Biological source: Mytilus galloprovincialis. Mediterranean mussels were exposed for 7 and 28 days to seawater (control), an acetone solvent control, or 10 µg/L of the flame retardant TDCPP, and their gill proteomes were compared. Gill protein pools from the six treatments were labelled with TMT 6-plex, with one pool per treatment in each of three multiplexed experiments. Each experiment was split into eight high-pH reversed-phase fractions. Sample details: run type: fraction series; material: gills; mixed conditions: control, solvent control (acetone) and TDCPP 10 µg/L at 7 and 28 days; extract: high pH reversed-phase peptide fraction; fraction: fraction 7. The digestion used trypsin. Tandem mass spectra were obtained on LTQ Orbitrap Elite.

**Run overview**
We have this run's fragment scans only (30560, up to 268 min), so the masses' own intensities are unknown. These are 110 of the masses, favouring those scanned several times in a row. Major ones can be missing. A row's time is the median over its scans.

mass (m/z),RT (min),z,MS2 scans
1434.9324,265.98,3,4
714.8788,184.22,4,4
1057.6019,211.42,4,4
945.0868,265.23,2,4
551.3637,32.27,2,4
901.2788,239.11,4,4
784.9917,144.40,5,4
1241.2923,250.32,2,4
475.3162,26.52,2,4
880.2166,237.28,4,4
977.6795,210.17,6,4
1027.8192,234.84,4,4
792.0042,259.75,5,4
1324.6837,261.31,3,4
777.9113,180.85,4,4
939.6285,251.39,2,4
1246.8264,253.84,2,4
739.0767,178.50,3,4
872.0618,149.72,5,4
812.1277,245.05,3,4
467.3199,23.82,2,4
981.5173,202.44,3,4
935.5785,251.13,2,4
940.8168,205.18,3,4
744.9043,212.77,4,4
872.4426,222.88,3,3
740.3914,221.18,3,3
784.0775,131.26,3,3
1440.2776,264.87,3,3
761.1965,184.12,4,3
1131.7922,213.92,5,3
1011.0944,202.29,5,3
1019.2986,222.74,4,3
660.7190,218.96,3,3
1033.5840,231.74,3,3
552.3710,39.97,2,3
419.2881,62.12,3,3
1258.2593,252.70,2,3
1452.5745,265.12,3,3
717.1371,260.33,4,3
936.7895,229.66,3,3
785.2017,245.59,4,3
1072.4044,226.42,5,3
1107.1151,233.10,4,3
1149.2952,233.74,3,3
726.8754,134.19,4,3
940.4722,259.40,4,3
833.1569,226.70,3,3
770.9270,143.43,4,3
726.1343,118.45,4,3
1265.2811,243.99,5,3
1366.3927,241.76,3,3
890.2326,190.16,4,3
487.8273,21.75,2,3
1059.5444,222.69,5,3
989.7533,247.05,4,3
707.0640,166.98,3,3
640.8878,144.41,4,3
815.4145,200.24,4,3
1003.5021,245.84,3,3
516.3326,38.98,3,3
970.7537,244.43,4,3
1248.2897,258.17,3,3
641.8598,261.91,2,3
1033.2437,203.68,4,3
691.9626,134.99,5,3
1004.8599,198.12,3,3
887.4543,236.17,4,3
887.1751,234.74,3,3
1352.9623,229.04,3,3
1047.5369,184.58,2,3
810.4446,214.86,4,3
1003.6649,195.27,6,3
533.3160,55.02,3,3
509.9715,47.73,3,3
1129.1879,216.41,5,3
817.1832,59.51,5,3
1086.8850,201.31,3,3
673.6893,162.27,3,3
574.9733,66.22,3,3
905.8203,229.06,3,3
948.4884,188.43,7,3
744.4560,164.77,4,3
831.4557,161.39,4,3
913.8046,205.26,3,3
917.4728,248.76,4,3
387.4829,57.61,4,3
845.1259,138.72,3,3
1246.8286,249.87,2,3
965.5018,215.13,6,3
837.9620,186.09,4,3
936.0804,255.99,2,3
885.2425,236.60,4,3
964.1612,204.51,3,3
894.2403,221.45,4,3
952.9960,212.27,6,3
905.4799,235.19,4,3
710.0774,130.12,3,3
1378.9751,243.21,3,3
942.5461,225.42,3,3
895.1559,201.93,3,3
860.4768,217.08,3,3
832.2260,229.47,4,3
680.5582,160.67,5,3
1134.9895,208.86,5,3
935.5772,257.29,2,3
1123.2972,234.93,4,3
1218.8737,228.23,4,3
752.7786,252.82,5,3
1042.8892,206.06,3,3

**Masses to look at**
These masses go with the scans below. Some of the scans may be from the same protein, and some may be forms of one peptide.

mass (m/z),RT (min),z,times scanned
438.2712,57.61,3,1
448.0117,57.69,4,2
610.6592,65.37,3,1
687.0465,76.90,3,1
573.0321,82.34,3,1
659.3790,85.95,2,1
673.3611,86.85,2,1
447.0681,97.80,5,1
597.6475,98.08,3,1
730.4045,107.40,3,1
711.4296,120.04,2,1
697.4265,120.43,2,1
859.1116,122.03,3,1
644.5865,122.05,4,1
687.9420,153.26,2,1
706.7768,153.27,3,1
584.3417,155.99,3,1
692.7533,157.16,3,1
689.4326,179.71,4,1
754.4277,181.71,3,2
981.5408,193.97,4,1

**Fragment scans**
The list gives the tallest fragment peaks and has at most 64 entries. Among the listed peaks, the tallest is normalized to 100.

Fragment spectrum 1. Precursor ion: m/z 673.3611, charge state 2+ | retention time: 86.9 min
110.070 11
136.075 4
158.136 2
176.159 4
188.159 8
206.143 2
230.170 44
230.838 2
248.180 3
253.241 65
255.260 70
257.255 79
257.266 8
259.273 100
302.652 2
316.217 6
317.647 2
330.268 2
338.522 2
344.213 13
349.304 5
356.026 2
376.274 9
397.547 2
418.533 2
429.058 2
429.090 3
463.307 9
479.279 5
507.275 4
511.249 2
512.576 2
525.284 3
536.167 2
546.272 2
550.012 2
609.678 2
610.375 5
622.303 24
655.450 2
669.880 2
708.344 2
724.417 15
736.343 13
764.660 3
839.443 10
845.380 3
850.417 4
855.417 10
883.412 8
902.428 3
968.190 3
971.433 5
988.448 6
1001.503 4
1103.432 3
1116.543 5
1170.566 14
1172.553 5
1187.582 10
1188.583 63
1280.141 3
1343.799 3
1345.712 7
Explained peaks: 376.274 = y(1); 463.307 = y(2); 610.375 = y(3); 724.417 = y(4); 839.443 = y(5); 344.213 = b(1); 507.275 = b(2); 622.303 = b(3); 736.343 = b(4); 883.412 = b(5); 316.217 = a(1); 479.279 = a(2); 855.417 = a(5); 1345.712 = precursor; 136.075 = imm. Y; 230.170 = tag ion
Possible sequences:
1. [+229.1629]-NYDNFSK[+229.1629] - almost certain
Source protein: Uncharacterized protein (MGAL_10B067292, A0A8B6BK61)

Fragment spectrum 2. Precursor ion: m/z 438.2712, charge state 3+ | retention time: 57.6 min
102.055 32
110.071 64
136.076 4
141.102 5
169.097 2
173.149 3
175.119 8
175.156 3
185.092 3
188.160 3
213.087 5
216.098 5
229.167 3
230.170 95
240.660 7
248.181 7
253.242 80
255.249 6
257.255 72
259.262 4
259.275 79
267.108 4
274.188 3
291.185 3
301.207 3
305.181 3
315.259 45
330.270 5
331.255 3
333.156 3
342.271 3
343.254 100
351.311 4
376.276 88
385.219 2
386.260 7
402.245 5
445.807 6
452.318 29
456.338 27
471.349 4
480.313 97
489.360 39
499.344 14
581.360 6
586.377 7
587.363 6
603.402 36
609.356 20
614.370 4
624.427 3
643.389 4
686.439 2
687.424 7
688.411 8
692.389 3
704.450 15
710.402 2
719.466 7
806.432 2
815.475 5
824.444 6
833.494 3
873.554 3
Explained peaks: 376.276 = y(1); 489.360 = y(2); 603.402 = y(3); 704.450 = y(4); 833.494 = y(5); 343.254 = b(1); 480.313 = b(2); 240.660 = b(2)²⁺; 609.356 = b(3); 305.181 = b(3)²⁺; 710.402 = b(4); 824.444 = b(5); 471.349 = y(2)-H2O; 586.377 = y(3)-NH3; 686.439 = y(4)-H2O; 687.424 = y(4)-NH3; 815.475 = y(5)-H2O; 692.389 = b(4)-H2O; 806.432 = b(5)-H2O; 315.259 = a(1); 452.318 = a(2); 581.360 = a(3); 216.098 = internal TN; 267.108 = internal HE; 102.055 = imm. E; 110.071 = imm. H; 230.170 = tag ion
Possible sequences:
1. [+229.1629]-IHETNLK[+229.1629] - almost certain
Source protein: Aconitate hydratase, mitochondrial (MGAL_10B008954, A0A8B6CGZ3)

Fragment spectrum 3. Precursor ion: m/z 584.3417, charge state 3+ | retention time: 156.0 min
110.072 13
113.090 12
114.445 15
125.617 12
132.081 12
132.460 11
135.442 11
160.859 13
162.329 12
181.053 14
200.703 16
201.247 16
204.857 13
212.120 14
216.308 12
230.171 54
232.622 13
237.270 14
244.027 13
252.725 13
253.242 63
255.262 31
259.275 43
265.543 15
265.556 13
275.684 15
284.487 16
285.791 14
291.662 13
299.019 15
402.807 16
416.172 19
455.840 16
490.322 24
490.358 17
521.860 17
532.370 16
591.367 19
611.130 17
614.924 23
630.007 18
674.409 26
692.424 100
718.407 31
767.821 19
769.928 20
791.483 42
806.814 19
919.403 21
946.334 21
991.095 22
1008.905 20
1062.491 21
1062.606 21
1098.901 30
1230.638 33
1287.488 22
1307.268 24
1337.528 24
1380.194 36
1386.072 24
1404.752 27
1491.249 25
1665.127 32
Explained peaks: 718.407 = y(5); 490.322 = b(2); 591.367 = b(3); 692.424 = b(4); 791.483 = b(5); 674.409 = b(4)-H2O; 230.171 = tag ion
Possible sequences:
1. [+229.1629]-FLTTVLEGNGNK[+229.1629] - highly likely
Source protein: Prostaglandin-H2 D-isomerase / glutathione transferase (MGAL_10B038713, A0A8B6HD59)

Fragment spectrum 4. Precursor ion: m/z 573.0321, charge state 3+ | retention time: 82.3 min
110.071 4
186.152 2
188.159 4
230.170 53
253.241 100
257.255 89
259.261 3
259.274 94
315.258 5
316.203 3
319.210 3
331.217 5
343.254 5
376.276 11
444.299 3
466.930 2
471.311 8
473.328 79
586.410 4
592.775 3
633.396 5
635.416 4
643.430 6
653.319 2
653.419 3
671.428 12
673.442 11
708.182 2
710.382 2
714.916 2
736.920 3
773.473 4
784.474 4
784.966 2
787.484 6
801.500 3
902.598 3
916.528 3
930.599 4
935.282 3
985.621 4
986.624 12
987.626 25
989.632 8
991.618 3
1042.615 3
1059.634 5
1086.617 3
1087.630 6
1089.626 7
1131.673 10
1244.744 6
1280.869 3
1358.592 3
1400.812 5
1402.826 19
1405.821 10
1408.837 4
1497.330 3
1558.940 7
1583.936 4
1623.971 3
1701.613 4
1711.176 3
Explained peaks: 376.276 = y(1); 473.328 = y(2); 586.410 = y(3); 673.442 = y(4); 787.484 = y(5); 916.528 = y(6); 331.217 = b(1); 444.299 = b(2); 930.599 = b(4); 1131.673 = b(6); 902.598 = a(4); 230.170 = tag ion
Possible sequences:
1. [+229.1629]-TLK[+229.1629]ENSLPK[+229.1629] - almost certain
Source protein: Prostaglandin-H2 D-isomerase / glutathione transferase (MGAL_10B038713, A0A8B6HD59)

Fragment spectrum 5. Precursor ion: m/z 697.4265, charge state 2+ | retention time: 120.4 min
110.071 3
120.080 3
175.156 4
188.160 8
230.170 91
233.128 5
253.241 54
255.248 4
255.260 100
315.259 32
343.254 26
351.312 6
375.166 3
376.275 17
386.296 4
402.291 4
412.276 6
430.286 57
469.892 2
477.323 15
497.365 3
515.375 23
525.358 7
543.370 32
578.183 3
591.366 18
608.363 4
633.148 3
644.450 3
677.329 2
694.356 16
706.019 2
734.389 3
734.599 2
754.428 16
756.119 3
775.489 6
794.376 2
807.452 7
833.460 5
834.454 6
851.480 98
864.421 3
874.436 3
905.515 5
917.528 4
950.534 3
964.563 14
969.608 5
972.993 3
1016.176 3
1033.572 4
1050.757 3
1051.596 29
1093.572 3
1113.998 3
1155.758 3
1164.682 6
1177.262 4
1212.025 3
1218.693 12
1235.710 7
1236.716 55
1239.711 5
Explained peaks: 376.275 = y(1); 477.323 = y(2); 591.366 = y(3); 754.428 = y(4); 851.480 = y(5); 964.563 = y(6); 1051.596 = y(7); 343.254 = b(1); 430.286 = b(2); 543.370 = b(3); 917.528 = b(6); 834.454 = y(5)-NH3; 412.276 = b(2)-H2O; 525.358 = b(3)-H2O; 315.259 = a(1); 402.291 = a(2); 515.375 = a(3); 375.166 = internal PYN; 230.170 = tag ion
Possible sequences:
1. [+229.1629]-ISLPYNTK[+229.1629] - almost certain
Source protein: Uncharacterized protein (MGAL_10B020862, A0A8B6ERS9)

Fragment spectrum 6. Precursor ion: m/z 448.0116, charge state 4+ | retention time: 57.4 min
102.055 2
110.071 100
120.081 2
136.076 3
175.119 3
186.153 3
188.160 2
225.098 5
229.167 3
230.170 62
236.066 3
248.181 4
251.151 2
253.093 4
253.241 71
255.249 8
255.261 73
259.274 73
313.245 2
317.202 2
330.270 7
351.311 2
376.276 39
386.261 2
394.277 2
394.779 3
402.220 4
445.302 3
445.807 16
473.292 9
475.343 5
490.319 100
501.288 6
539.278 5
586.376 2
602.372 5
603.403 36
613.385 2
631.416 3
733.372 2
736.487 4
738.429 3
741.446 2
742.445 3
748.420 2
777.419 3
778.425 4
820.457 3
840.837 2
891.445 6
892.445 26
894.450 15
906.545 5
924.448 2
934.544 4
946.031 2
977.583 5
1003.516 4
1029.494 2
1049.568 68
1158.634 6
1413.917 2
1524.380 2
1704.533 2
Explained peaks: 376.276 = y(1); 490.319 = y(2); 603.403 = y(3); 317.202 = b(1); 934.544 = b(4); 1049.568 = b(5); 473.292 = y(2)-NH3; 586.376 = y(3)-NH3; 906.545 = a(4); 225.098 = internal DH-CO; 251.151 = internal HL; 253.093 = internal DH; 733.372 = internal K[+229.1629]MED; 102.055 = imm. E; 110.071 = imm. H; 230.170 = tag ion
Possible sequences:
1. [+229.1629]-SK[+229.1629]MEDHLNK[+229.1629] - highly likely
Source protein: Tektin (MGAL_10B025588, A0A8B6GPN2)

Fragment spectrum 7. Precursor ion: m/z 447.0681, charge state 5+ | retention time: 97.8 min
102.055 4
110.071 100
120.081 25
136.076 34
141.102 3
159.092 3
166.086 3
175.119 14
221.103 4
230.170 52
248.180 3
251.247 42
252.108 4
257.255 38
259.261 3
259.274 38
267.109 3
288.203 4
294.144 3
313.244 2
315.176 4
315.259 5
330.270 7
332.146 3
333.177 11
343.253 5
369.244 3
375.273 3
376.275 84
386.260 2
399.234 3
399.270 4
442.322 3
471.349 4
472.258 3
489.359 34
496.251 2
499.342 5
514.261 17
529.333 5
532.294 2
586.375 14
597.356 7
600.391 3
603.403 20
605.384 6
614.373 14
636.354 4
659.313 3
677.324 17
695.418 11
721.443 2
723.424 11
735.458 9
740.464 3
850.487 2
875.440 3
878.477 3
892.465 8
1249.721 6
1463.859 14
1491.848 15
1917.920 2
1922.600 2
Explained peaks: 376.275 = y(1); 489.359 = y(2); 603.403 = y(3); 740.464 = y(4); 614.373 = b(3); 892.465 = b(5); 1249.721 = b(6); 1491.848 = b(8); 471.349 = y(2)-H2O; 586.375 = y(3)-NH3; 723.424 = y(4)-NH3; 597.356 = b(3)-NH3; 875.440 = b(5)-NH3; 1463.859 = a(8); 252.108 = internal HN; 267.109 = internal EH; 600.391 = internal K[+229.1629]LE; 636.354 = internal YDK[+229.1629]; 102.055 = imm. E; 110.071 = imm. H; 136.076 = imm. Y; 230.170 = tag ion
Possible sequences:
1. [+229.1629]-RLDYDK[+229.1629]LEHNLK[+229.1629] - almost certain
Source protein: Aconitate hydratase, mitochondrial (MGAL_10B008954, A0A8B6CGZ3)

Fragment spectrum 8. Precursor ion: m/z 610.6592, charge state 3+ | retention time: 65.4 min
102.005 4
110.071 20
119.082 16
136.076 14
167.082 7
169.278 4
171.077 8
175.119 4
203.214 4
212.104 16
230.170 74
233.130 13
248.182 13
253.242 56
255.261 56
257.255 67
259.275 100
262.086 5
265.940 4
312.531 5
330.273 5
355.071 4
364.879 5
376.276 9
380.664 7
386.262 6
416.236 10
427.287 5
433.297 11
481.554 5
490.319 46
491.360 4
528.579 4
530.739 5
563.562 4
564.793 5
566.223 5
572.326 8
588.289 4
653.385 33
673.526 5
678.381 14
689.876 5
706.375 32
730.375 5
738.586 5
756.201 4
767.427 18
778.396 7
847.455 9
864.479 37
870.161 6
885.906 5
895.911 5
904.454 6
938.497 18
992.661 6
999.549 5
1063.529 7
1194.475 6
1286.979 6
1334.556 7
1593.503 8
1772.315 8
Explained peaks: 376.276 = y(1); 433.297 = y(2); 490.319 = y(3); 653.385 = y(4); 767.427 = y(5); 864.479 = y(6); 262.086 = b(2); 706.375 = b(4); 847.455 = y(6)-NH3; 678.381 = a(4); 136.076 = imm. Y; 230.170 = tag ion
Possible sequences:
1. TC[+57.0215]SK[+229.1629]PYPNYGGK[+229.1629] - almost certain
Source protein: Uncharacterized protein (MGAL_10B020862, A0A8B6ERS9)

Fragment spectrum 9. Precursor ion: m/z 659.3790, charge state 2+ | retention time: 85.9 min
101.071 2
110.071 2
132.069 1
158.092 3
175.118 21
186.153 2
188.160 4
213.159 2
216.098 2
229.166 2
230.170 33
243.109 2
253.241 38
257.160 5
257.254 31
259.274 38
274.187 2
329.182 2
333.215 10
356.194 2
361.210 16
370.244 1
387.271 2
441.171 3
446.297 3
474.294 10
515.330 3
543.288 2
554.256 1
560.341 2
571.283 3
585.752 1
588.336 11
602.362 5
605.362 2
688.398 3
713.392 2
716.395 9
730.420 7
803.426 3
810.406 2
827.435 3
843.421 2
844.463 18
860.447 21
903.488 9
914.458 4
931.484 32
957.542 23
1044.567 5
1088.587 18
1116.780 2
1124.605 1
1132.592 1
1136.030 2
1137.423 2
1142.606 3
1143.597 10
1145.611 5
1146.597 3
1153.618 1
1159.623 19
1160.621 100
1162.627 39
Explained peaks: 175.118 = y(1); 274.187 = y(2); 387.271 = y(3); 515.330 = y(5); 602.362 = y(6); 730.420 = y(7); 844.463 = y(8); 957.542 = y(9); 361.210 = b(1); 474.294 = b(2); 588.336 = b(3); 716.395 = b(4); 803.426 = b(5); 860.447 = b(6); 931.484 = b(7); 1044.567 = b(8); 158.092 = y(1)-NH3; 257.160 = y(2)-NH3; 370.244 = y(3)-NH3; 713.392 = y(7)-NH3; 827.435 = y(8)-NH3; 843.421 = b(6)-NH3; 914.458 = b(7)-NH3; 333.215 = a(1); 446.297 = a(2); 560.341 = a(3); 688.398 = a(4); 903.488 = a(7); 216.098 = internal SGA; 329.182 = internal SGAI; 356.194 = internal INQ; 101.071 = imm. Q; 230.170 = tag ion
Possible sequences:
1. [+229.1629]-MINQSGAIVR - almost certain
Source protein: Prostaglandin-H2 D-isomerase / glutathione transferase (MGAL_10B038713, A0A8B6HD59)

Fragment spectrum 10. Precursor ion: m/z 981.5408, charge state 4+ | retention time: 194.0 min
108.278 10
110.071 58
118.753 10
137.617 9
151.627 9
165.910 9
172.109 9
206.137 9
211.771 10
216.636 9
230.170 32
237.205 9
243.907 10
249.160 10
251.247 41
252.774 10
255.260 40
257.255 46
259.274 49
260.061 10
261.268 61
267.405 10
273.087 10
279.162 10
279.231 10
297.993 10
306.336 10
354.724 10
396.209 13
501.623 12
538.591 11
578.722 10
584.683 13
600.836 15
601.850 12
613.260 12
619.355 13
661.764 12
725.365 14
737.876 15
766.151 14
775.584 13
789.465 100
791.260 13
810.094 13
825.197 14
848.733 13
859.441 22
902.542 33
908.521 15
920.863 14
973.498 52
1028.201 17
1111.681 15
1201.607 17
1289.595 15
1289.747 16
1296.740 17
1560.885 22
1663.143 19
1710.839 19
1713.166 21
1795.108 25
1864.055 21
Explained peaks: 619.355 = y(3); 789.465 = y(5); 902.542 = y(6); 1296.740 = y(10); 1111.681 = y(16)²⁺; 859.441 = b(5); 973.498 = b(6); 110.071 = imm. H; 230.170 = tag ion
Possible sequences:
1. [+229.1629]-QIC[+57.0215]VENPTC[+57.0215]QEIK[+229.1629]DVLIQSGLHIGIENK[+229.1629] - more likely than not
Source protein: Signal recognition particle subunit SRP19 (MGAL_10B028554, A0A8B6C3V3), if the peptide is right

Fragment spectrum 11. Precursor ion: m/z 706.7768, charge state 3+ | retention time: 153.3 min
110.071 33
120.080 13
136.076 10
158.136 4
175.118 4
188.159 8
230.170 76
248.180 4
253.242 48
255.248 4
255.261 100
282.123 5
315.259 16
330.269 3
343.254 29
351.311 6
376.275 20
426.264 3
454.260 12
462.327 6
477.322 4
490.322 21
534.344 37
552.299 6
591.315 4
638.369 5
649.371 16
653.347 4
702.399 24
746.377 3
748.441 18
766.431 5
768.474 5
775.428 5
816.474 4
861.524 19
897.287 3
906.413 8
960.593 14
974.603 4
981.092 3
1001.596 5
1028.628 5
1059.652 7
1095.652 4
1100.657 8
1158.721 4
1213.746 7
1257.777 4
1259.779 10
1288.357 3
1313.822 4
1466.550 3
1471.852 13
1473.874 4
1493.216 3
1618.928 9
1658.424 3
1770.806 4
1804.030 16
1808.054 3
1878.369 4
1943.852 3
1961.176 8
Explained peaks: 376.275 = y(1); 477.322 = y(2); 534.344 = y(3); 649.371 = y(4); 748.441 = y(5); 861.524 = y(6); 960.593 = y(7); 343.254 = b(1); 490.322 = b(2); 702.399 = b(4); 1059.652 = b(5); 1158.721 = b(6); 315.259 = a(1); 462.327 = a(2); 120.080 = imm. F; 230.170 = tag ion
Possible sequences:
1. [+229.1629]-LFPDK[+229.1629]VVLVDGTK[+229.1629] - almost certain
Source protein: a variant or close relative of Uncharacterized protein (MGAL_10B020862, A0A8B6ERS9)

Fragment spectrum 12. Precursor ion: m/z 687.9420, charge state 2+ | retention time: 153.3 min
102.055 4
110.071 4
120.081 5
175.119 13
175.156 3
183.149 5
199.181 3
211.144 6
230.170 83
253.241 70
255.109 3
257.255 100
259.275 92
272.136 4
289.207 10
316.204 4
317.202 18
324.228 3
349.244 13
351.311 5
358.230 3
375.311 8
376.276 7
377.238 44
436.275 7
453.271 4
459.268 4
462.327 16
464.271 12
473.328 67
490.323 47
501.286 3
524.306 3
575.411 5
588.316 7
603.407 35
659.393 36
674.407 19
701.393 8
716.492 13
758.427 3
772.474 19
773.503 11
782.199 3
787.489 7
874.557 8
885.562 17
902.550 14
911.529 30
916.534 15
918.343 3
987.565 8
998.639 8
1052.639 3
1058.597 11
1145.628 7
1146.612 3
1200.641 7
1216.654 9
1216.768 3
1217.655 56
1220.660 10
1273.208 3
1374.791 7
Explained peaks: 376.276 = y(1); 473.328 = y(2); 659.393 = y(4); 772.474 = y(5); 885.562 = y(6); 998.639 = y(7); 377.238 = b(1); 490.323 = b(2); 603.407 = b(3); 716.492 = b(4); 902.550 = b(6); 349.244 = a(1); 462.327 = a(2); 575.411 = a(3); 874.557 = a(6); 102.055 = imm. E; 120.081 = imm. F; 230.170 = tag ion
Possible sequences:
1. [+229.1629]-FIIIGEPK[+229.1629] - almost certain
Source protein: Uncharacterized protein (MGAL_10B086313, A0A8B6H7L9)

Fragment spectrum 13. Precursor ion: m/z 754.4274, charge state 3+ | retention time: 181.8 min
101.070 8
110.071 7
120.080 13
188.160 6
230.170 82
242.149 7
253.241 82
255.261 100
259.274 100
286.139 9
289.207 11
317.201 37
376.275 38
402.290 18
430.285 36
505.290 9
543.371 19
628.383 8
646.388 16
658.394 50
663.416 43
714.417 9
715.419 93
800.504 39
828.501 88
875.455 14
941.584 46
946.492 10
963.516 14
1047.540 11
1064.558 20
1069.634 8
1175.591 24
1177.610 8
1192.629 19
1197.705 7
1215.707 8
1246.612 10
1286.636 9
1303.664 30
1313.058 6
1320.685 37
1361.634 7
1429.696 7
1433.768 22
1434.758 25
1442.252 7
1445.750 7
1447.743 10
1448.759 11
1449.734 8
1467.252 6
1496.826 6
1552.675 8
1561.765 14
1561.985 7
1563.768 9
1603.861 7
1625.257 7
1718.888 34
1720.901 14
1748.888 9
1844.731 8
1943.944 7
Explained peaks: 376.275 = y(1); 663.416 = y(3); 963.516 = y(6); 1064.558 = y(7); 1192.629 = y(8); 1320.685 = y(9); 1433.768 = y(10); 1603.861 = y(12); 1718.888 = y(13); 317.201 = b(1); 430.285 = b(2); 543.371 = b(3); 658.394 = b(4); 715.419 = b(5); 828.501 = b(6); 941.584 = b(7); 1069.634 = b(8); 1197.705 = b(9); 646.388 = y(3)-NH3; 875.455 = y(5)-NH3; 946.492 = y(6)-NH3; 1047.540 = y(7)-NH3; 1175.591 = y(8)-NH3; 1303.664 = y(9)-NH3; 289.207 = a(1); 402.290 = a(2); 800.504 = a(6); 242.149 = internal LQ; 286.139 = internal IDG; 101.070 = imm. Q; 230.170 = tag ion
Possible sequences:
1. [+229.1629]-SLIDGILQQTANDMRK[+229.1629] - almost certain
Source protein: Tektin (MGAL_10B025588, A0A8B6GPN2)

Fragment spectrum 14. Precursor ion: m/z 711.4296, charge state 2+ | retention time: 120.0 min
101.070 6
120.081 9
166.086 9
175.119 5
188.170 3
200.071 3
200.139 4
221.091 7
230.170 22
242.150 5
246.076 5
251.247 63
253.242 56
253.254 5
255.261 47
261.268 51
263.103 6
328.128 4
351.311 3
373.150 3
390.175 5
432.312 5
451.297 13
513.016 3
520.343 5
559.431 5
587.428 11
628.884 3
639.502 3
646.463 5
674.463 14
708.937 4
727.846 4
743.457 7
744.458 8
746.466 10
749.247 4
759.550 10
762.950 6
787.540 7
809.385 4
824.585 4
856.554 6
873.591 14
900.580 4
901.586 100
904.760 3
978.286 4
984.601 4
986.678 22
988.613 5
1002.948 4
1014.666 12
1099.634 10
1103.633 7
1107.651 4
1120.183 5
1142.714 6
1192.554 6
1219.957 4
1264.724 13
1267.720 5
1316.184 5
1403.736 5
Explained peaks: 166.086 = y(1); 587.428 = b(1); 674.463 = b(2); 787.540 = b(3); 901.586 = b(4); 451.297 = b(4)²⁺; 1014.666 = b(5); 1142.714 = b(6); 628.884 = b(7)²⁺; 263.103 = y(2)-NH3; 390.175 = y(3)-H2O; 559.431 = a(1); 646.463 = a(2); 759.550 = a(3); 873.591 = a(4); 986.678 = a(5); 101.070 = imm. Q; 120.081 = imm. F; 230.170 = tag ion
Possible sequences:
1. [+229.1629]-K[+229.1629]SINIQNF - almost certain
Source protein: Tektin (MGAL_10B025588, A0A8B6GPN2)

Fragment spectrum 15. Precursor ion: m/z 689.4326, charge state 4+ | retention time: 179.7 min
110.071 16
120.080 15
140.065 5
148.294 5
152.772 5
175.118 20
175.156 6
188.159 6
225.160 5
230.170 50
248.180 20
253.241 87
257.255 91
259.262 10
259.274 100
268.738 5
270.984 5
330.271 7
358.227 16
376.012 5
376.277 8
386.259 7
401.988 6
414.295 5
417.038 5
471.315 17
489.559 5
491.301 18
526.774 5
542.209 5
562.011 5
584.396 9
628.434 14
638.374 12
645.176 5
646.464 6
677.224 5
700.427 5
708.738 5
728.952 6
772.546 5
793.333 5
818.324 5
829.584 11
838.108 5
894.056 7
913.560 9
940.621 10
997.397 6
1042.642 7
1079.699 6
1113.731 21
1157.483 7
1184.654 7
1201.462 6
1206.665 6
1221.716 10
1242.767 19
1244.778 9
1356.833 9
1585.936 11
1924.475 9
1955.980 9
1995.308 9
Explained peaks: 175.118 = y(1); 829.584 = y(5); 1113.731 = y(8); 1242.767 = y(9); 728.952 = y(11)²⁺; 1585.936 = y(12); 358.227 = b(1); 471.315 = b(2); 584.396 = b(3); 700.427 = b(8)²⁺; 628.434 = y(3)-NH3; 940.621 = y(6)-NH3; 230.170 = tag ion
Possible sequences:
1. [+229.1629]-QLIK[+229.1629]EVETIEGVQALLK[+229.1629]R - almost certain
Source protein: Tektin (MGAL_10B025588, A0A8B6GPN2)

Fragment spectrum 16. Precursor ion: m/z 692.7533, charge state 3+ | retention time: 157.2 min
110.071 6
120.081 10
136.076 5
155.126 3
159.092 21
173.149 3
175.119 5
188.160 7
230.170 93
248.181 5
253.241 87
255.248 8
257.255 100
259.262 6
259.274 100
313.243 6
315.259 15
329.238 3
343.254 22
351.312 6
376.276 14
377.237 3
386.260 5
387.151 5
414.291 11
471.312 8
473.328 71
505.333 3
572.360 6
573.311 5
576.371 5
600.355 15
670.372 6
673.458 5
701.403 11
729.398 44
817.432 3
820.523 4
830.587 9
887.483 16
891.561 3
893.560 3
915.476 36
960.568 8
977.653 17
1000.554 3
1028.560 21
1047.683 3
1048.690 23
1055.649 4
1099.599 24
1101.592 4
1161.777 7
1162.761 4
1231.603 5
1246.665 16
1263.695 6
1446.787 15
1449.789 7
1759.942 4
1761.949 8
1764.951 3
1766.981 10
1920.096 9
Explained peaks: 376.276 = y(1); 473.328 = y(2); 830.587 = y(3); 977.653 = y(4); 1048.690 = y(5); 1161.777 = y(6); 343.254 = b(1); 414.291 = b(2); 471.312 = b(3); 600.355 = b(4); 729.398 = b(5); 915.476 = b(6); 1028.560 = b(7); 1099.599 = b(8); 1246.665 = b(9); 315.259 = a(1); 572.360 = a(4); 701.403 = a(5); 887.483 = a(6); 387.151 = internal AGEE; 576.371 = internal AFK[+229.1629]; 120.081 = imm. F; 159.092 = imm. W; 230.170 = tag ion
Possible sequences:
1. [+229.1629]-LAGEEWLAFK[+229.1629]PK[+229.1629] - almost certain
Source protein: Prostaglandin-H2 D-isomerase / glutathione transferase (MGAL_10B038713, A0A8B6HD59)

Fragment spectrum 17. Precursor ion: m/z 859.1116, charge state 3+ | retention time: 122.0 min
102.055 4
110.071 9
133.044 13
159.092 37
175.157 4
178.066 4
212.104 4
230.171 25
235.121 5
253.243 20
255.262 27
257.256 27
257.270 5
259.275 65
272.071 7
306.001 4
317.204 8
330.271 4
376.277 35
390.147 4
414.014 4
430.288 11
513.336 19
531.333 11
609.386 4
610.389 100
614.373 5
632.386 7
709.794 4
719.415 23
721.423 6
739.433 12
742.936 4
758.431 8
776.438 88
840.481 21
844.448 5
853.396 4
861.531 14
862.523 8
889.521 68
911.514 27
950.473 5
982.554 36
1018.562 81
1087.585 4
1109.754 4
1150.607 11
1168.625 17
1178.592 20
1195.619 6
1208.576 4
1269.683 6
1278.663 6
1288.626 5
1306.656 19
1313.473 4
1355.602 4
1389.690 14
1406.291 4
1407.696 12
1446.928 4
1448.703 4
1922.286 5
Explained peaks: 376.277 = y(1); 513.336 = y(2); 610.389 = y(3); 739.433 = y(4); 840.481 = y(5); 911.514 = y(6); 982.554 = y(7); 1168.625 = y(8); 1269.683 = y(9); 317.204 = b(1); 430.288 = b(2); 531.333 = b(3); 632.386 = b(4); 719.415 = b(5); 776.438 = b(6); 889.521 = b(7); 1018.562 = b(8); 1178.592 = b(9); 1306.656 = b(10); 1407.696 = b(11); 721.423 = y(4)-H2O; 614.373 = b(4)-H2O; 758.431 = b(6)-H2O; 1389.690 = b(11)-H2O; 861.531 = a(7); 1150.607 = a(9); 1278.663 = a(10); 235.121 = internal PH; 390.147 = internal C[+57.0215]QT; 102.055 = imm. E; 110.071 = imm. H; 133.044 = imm. C(cam); 159.092 = imm. W; 230.171 = tag ion
Possible sequences:
1. [+229.1629]-SITTSGIEC[+57.0215]QTWAATEPHK[+229.1629] - almost certain
Source protein: Uncharacterized protein (MGAL_10B020862, A0A8B6ERS9)

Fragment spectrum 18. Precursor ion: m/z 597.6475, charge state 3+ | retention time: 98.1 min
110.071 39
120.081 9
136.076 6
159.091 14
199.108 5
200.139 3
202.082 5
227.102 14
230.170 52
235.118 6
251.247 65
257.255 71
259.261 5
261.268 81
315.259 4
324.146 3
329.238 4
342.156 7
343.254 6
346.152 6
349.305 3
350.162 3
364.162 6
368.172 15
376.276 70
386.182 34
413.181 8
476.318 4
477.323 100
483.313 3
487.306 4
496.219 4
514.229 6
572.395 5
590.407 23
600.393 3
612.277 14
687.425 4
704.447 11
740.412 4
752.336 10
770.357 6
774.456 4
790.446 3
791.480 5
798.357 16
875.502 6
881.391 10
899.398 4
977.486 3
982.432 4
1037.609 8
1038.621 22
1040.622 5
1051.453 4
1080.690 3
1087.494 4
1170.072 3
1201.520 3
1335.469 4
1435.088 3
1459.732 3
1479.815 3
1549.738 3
Explained peaks: 376.276 = y(1); 477.323 = y(2); 590.407 = y(3); 704.447 = y(4); 791.480 = y(5); 386.182 = b(3); 612.277 = b(5); 798.357 = b(6); 899.398 = b(7); 1201.520 = b(10); 572.395 = y(3)-H2O; 687.425 = y(4)-NH3; 774.456 = y(5)-NH3; 875.502 = y(6)-NH3; 368.172 = b(3)-H2O; 881.391 = b(7)-H2O; 982.432 = b(8)-H2O; 770.357 = a(6); 199.108 = internal PE-CO; 202.082 = internal SN; 227.102 = internal PE; 235.118 = internal HP; 346.152 = internal HPE-H2O; 364.162 = internal HPE; 413.181 = internal PEW; 514.229 = internal PEWT; 110.071 = imm. H; 120.081 = imm. F; 159.091 = imm. W; 230.170 = tag ion
Possible sequences:
1. FTHPEWTTSNLTK[+229.1629] - almost certain
Source protein: Tektin (MGAL_10B025588, A0A8B6GPN2)

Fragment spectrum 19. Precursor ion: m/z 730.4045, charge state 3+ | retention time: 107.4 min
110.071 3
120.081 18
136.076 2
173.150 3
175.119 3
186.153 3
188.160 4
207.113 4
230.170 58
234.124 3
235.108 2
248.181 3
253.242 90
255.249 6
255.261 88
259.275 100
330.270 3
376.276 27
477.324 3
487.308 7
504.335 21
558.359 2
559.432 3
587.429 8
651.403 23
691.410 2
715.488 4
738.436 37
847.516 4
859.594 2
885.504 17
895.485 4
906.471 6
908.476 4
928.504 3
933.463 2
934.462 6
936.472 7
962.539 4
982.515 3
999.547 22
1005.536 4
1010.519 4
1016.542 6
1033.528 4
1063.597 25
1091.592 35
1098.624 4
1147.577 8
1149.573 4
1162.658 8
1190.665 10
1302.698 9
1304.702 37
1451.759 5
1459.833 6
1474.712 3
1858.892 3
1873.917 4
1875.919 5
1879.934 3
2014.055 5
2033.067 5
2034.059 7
Explained peaks: 376.276 = y(1); 504.335 = y(2); 651.403 = y(3); 738.436 = y(4); 885.504 = y(5); 999.547 = y(6); 1098.624 = y(7); 1474.712 = y(10); 587.429 = b(1); 715.488 = b(2); 1091.592 = b(5); 1190.665 = b(6); 1304.702 = b(7); 487.308 = y(2)-NH3; 982.515 = y(6)-NH3; 559.432 = a(1); 847.516 = a(3); 1063.597 = a(5); 1162.658 = a(6); 120.081 = imm. F; 230.170 = tag ion
Possible sequences:
1. [+229.1629]-K[+229.1629]QC[+57.0215]SEVNFSFQK[+229.1629] - almost certain
Source protein: Tektin (MGAL_10B025588, A0A8B6GPN2)

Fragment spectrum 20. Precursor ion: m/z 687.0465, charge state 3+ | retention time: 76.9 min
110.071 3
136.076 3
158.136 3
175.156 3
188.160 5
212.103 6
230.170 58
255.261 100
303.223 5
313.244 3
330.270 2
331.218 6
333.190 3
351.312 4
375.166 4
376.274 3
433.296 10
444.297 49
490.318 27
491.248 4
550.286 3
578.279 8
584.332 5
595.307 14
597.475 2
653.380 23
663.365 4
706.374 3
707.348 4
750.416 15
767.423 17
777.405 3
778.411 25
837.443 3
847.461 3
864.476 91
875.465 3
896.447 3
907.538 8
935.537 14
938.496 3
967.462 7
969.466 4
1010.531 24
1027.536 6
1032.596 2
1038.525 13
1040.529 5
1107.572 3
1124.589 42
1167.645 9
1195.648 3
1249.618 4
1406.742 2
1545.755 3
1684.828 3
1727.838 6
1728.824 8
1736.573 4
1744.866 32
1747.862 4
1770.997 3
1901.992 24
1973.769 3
Compared with scan 8, the neutral mass is about 229.16 Da heavier. Recurring here: scan 8's y(1), y(2), y(3), y(4), y(5) and y(6). Moved by the same mass: that scan's b(2) to 491.248, b(4) to 935.537.
Explained peaks: 376.274 = y(1); 433.296 = y(2); 490.318 = y(3); 653.380 = y(4); 767.423 = y(5); 864.476 = y(6); 1027.536 = y(7); 1124.589 = y(8); 331.218 = b(1); 491.248 = b(2); 578.279 = b(3); 935.537 = b(4); 1032.596 = b(5); 1195.648 = b(6); 1406.742 = b(8); 1107.572 = y(8)-NH3; 303.223 = a(1); 550.286 = a(3); 907.538 = a(4); 375.166 = internal YPN; 136.076 = imm. Y; 230.170 = tag ion
Possible sequences:
1. [+229.1629]-TC[+57.0215]SK[+229.1629]PYPNYGGK[+229.1629] - almost certain
Source protein: Uncharacterized protein (MGAL_10B020862, A0A8B6ERS9)

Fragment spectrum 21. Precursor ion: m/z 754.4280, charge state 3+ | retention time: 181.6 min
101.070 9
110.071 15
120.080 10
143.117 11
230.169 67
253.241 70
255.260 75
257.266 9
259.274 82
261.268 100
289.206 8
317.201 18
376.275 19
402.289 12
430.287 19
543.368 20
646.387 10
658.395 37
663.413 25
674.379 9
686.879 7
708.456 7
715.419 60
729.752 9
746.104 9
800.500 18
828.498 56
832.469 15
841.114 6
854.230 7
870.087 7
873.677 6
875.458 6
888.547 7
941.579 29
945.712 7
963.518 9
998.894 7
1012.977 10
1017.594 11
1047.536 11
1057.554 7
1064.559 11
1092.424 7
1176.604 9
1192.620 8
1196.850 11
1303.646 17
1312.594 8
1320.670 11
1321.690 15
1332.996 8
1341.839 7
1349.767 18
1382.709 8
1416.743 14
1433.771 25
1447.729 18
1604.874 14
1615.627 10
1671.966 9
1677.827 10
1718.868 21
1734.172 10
Same precursor as scan 13 and at about the same time. Recurring here: that scan's y(1), y(3), y(6), y(7), y(8), y(9), y(10) and y(13).
Explained peaks: 376.275 = y(1); 663.413 = y(3); 963.518 = y(6); 1064.559 = y(7); 1192.620 = y(8); 1320.670 = y(9); 1433.771 = y(10); 1718.868 = y(13); 317.201 = b(1); 430.287 = b(2); 543.368 = b(3); 658.395 = b(4); 715.419 = b(5); 828.498 = b(6); 941.579 = b(7); 646.387 = y(3)-NH3; 875.458 = y(5)-NH3; 1047.536 = y(7)-NH3; 1303.646 = y(9)-NH3; 1416.743 = y(10)-NH3; 289.206 = a(1); 402.289 = a(2); 800.500 = a(6); 101.070 = imm. Q; 230.169 = tag ion
Possible sequences:
1. [+229.1629]-SLIDGILQQTANDMRK[+229.1629] - almost certain
Source protein: Tektin (MGAL_10B025588, A0A8B6GPN2)

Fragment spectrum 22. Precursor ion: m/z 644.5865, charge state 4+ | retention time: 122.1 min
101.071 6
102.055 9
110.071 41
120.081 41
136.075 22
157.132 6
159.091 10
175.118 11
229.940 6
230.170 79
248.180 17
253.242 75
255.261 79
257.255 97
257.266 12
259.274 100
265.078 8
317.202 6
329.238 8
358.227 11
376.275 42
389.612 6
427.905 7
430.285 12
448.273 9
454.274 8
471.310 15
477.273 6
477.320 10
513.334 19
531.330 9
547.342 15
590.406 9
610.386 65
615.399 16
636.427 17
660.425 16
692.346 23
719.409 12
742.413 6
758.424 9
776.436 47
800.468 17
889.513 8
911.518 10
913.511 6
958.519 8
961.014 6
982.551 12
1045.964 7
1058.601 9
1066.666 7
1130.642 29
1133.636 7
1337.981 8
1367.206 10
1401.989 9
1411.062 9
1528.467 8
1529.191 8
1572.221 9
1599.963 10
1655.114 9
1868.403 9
The same neutral mass as scan 17, in a different charge state and at about the same time. Shared peaks include that scan's b(5), b(6), b(7), y(1), y(2), y(3), y(6) and y(7).
Explained peaks: 376.275 = y(1); 513.334 = y(2); 610.386 = y(3); 911.518 = y(6); 982.551 = y(7); 317.202 = b(1); 430.285 = b(2); 531.330 = b(3); 719.409 = b(5); 776.436 = b(6); 889.513 = b(7); 758.424 = b(6)-H2O; 101.071 = imm. Q; 102.055 = imm. E; 110.071 = imm. H; 159.091 = imm. W; 230.170 = tag ion
Possible sequences:
1. [+229.1629]-SITTSGIEC[+57.0215]QTWAATEPHK[+229.1629] - almost certain
Source protein: Uncharacterized protein (MGAL_10B020862, A0A8B6ERS9)

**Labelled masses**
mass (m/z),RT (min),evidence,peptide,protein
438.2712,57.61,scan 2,[+229.1629]-IHETNLK[+229.1629],"Aconitate hydratase, mitochondrial (A0A8B6CGZ3)"
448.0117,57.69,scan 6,[+229.1629]-SK[+229.1629]MEDHLNK[+229.1629],Tektin (A0A8B6GPN2)
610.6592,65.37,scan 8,TC[+57.0215]SK[+229.1629]PYPNYGGK[+229.1629],Uncharacterized protein (A0A8B6ERS9)
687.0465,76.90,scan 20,[+229.1629]-TC[+57.0215]SK[+229.1629]PYPNYGGK[+229.1629],Uncharacterized protein (A0A8B6ERS9)
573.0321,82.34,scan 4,[+229.1629]-TLK[+229.1629]ENSLPK[+229.1629],Prostaglandin-H2 D-isomerase / glutathione transferase (A0A8B6HD59)
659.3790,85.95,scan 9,[+229.1629]-MINQSGAIVR,Prostaglandin-H2 D-isomerase / glutathione transferase (A0A8B6HD59)
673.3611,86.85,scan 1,[+229.1629]-NYDNFSK[+229.1629],Uncharacterized protein (A0A8B6BK61)
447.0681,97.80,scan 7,[+229.1629]-RLDYDK[+229.1629]LEHNLK[+229.1629],"Aconitate hydratase, mitochondrial (A0A8B6CGZ3)"
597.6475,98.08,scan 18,FTHPEWTTSNLTK[+229.1629],Tektin (A0A8B6GPN2)
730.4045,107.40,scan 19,[+229.1629]-K[+229.1629]QC[+57.0215]SEVNFSFQK[+229.1629],Tektin (A0A8B6GPN2)
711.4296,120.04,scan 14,[+229.1629]-K[+229.1629]SINIQNF,Tektin (A0A8B6GPN2)
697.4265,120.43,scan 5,[+229.1629]-ISLPYNTK[+229.1629],Uncharacterized protein (A0A8B6ERS9)
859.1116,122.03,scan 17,[+229.1629]-SITTSGIEC[+57.0215]QTWAATEPHK[+229.1629],Uncharacterized protein (A0A8B6ERS9)
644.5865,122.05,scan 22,[+229.1629]-SITTSGIEC[+57.0215]QTWAATEPHK[+229.1629],Uncharacterized protein (A0A8B6ERS9)
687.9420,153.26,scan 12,[+229.1629]-FIIIGEPK[+229.1629],Uncharacterized protein (A0A8B6H7L9)
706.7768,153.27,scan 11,[+229.1629]-LFPDK[+229.1629]VVLVDGTK[+229.1629],a variant or close relative of Uncharacterized protein (A0A8B6ERS9)
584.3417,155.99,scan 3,[+229.1629]-FLTTVLEGNGNK[+229.1629],Prostaglandin-H2 D-isomerase / glutathione transferase (A0A8B6HD59)
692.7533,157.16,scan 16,[+229.1629]-LAGEEWLAFK[+229.1629]PK[+229.1629],Prostaglandin-H2 D-isomerase / glutathione transferase (A0A8B6HD59)
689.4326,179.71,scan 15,[+229.1629]-QLIK[+229.1629]EVETIEGVQALLK[+229.1629]R,Tektin (A0A8B6GPN2)
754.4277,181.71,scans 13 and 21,[+229.1629]-SLIDGILQQTANDMRK[+229.1629],Tektin (A0A8B6GPN2)
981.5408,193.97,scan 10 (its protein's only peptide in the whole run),[+229.1629]-QIC[+57.0215]VENPTC[+57.0215]QEIK[+229.1629]DVLIQSGLHIGIENK[+229.1629] (uncertain),"Signal recognition particle subunit SRP19 (A0A8B6C3V3), if the peptide is right (rests on one peptide)"

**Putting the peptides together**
- Scans 2 and 7: 2 peptides of Aconitate hydratase, mitochondrial (MGAL_10B008954, A0A8B6CGZ3). These scans cover residues 44-55 and 696-702 of its 782 residues.
- Scans 3, 4, 9 and 16: 4 peptides of Prostaglandin-H2 D-isomerase / glutathione transferase (MGAL_10B038713, A0A8B6HD59). These scans cover residues 34-45, 60-69, 120-128 and 132-143 of its 203 residues.
- Scans 5, 8, 11, 17, 20 and 22: 4 peptides of Uncharacterized protein (MGAL_10B020862, A0A8B6ERS9) or of its close relatives.
- Scans 6, 13, 14, 15, 18, 19 and 21: 6 peptides of Tektin (MGAL_10B025588, A0A8B6GPN2). These scans cover residues 11-23, 135-152, 240-266, 276-284 and 395-402 of its 402 residues.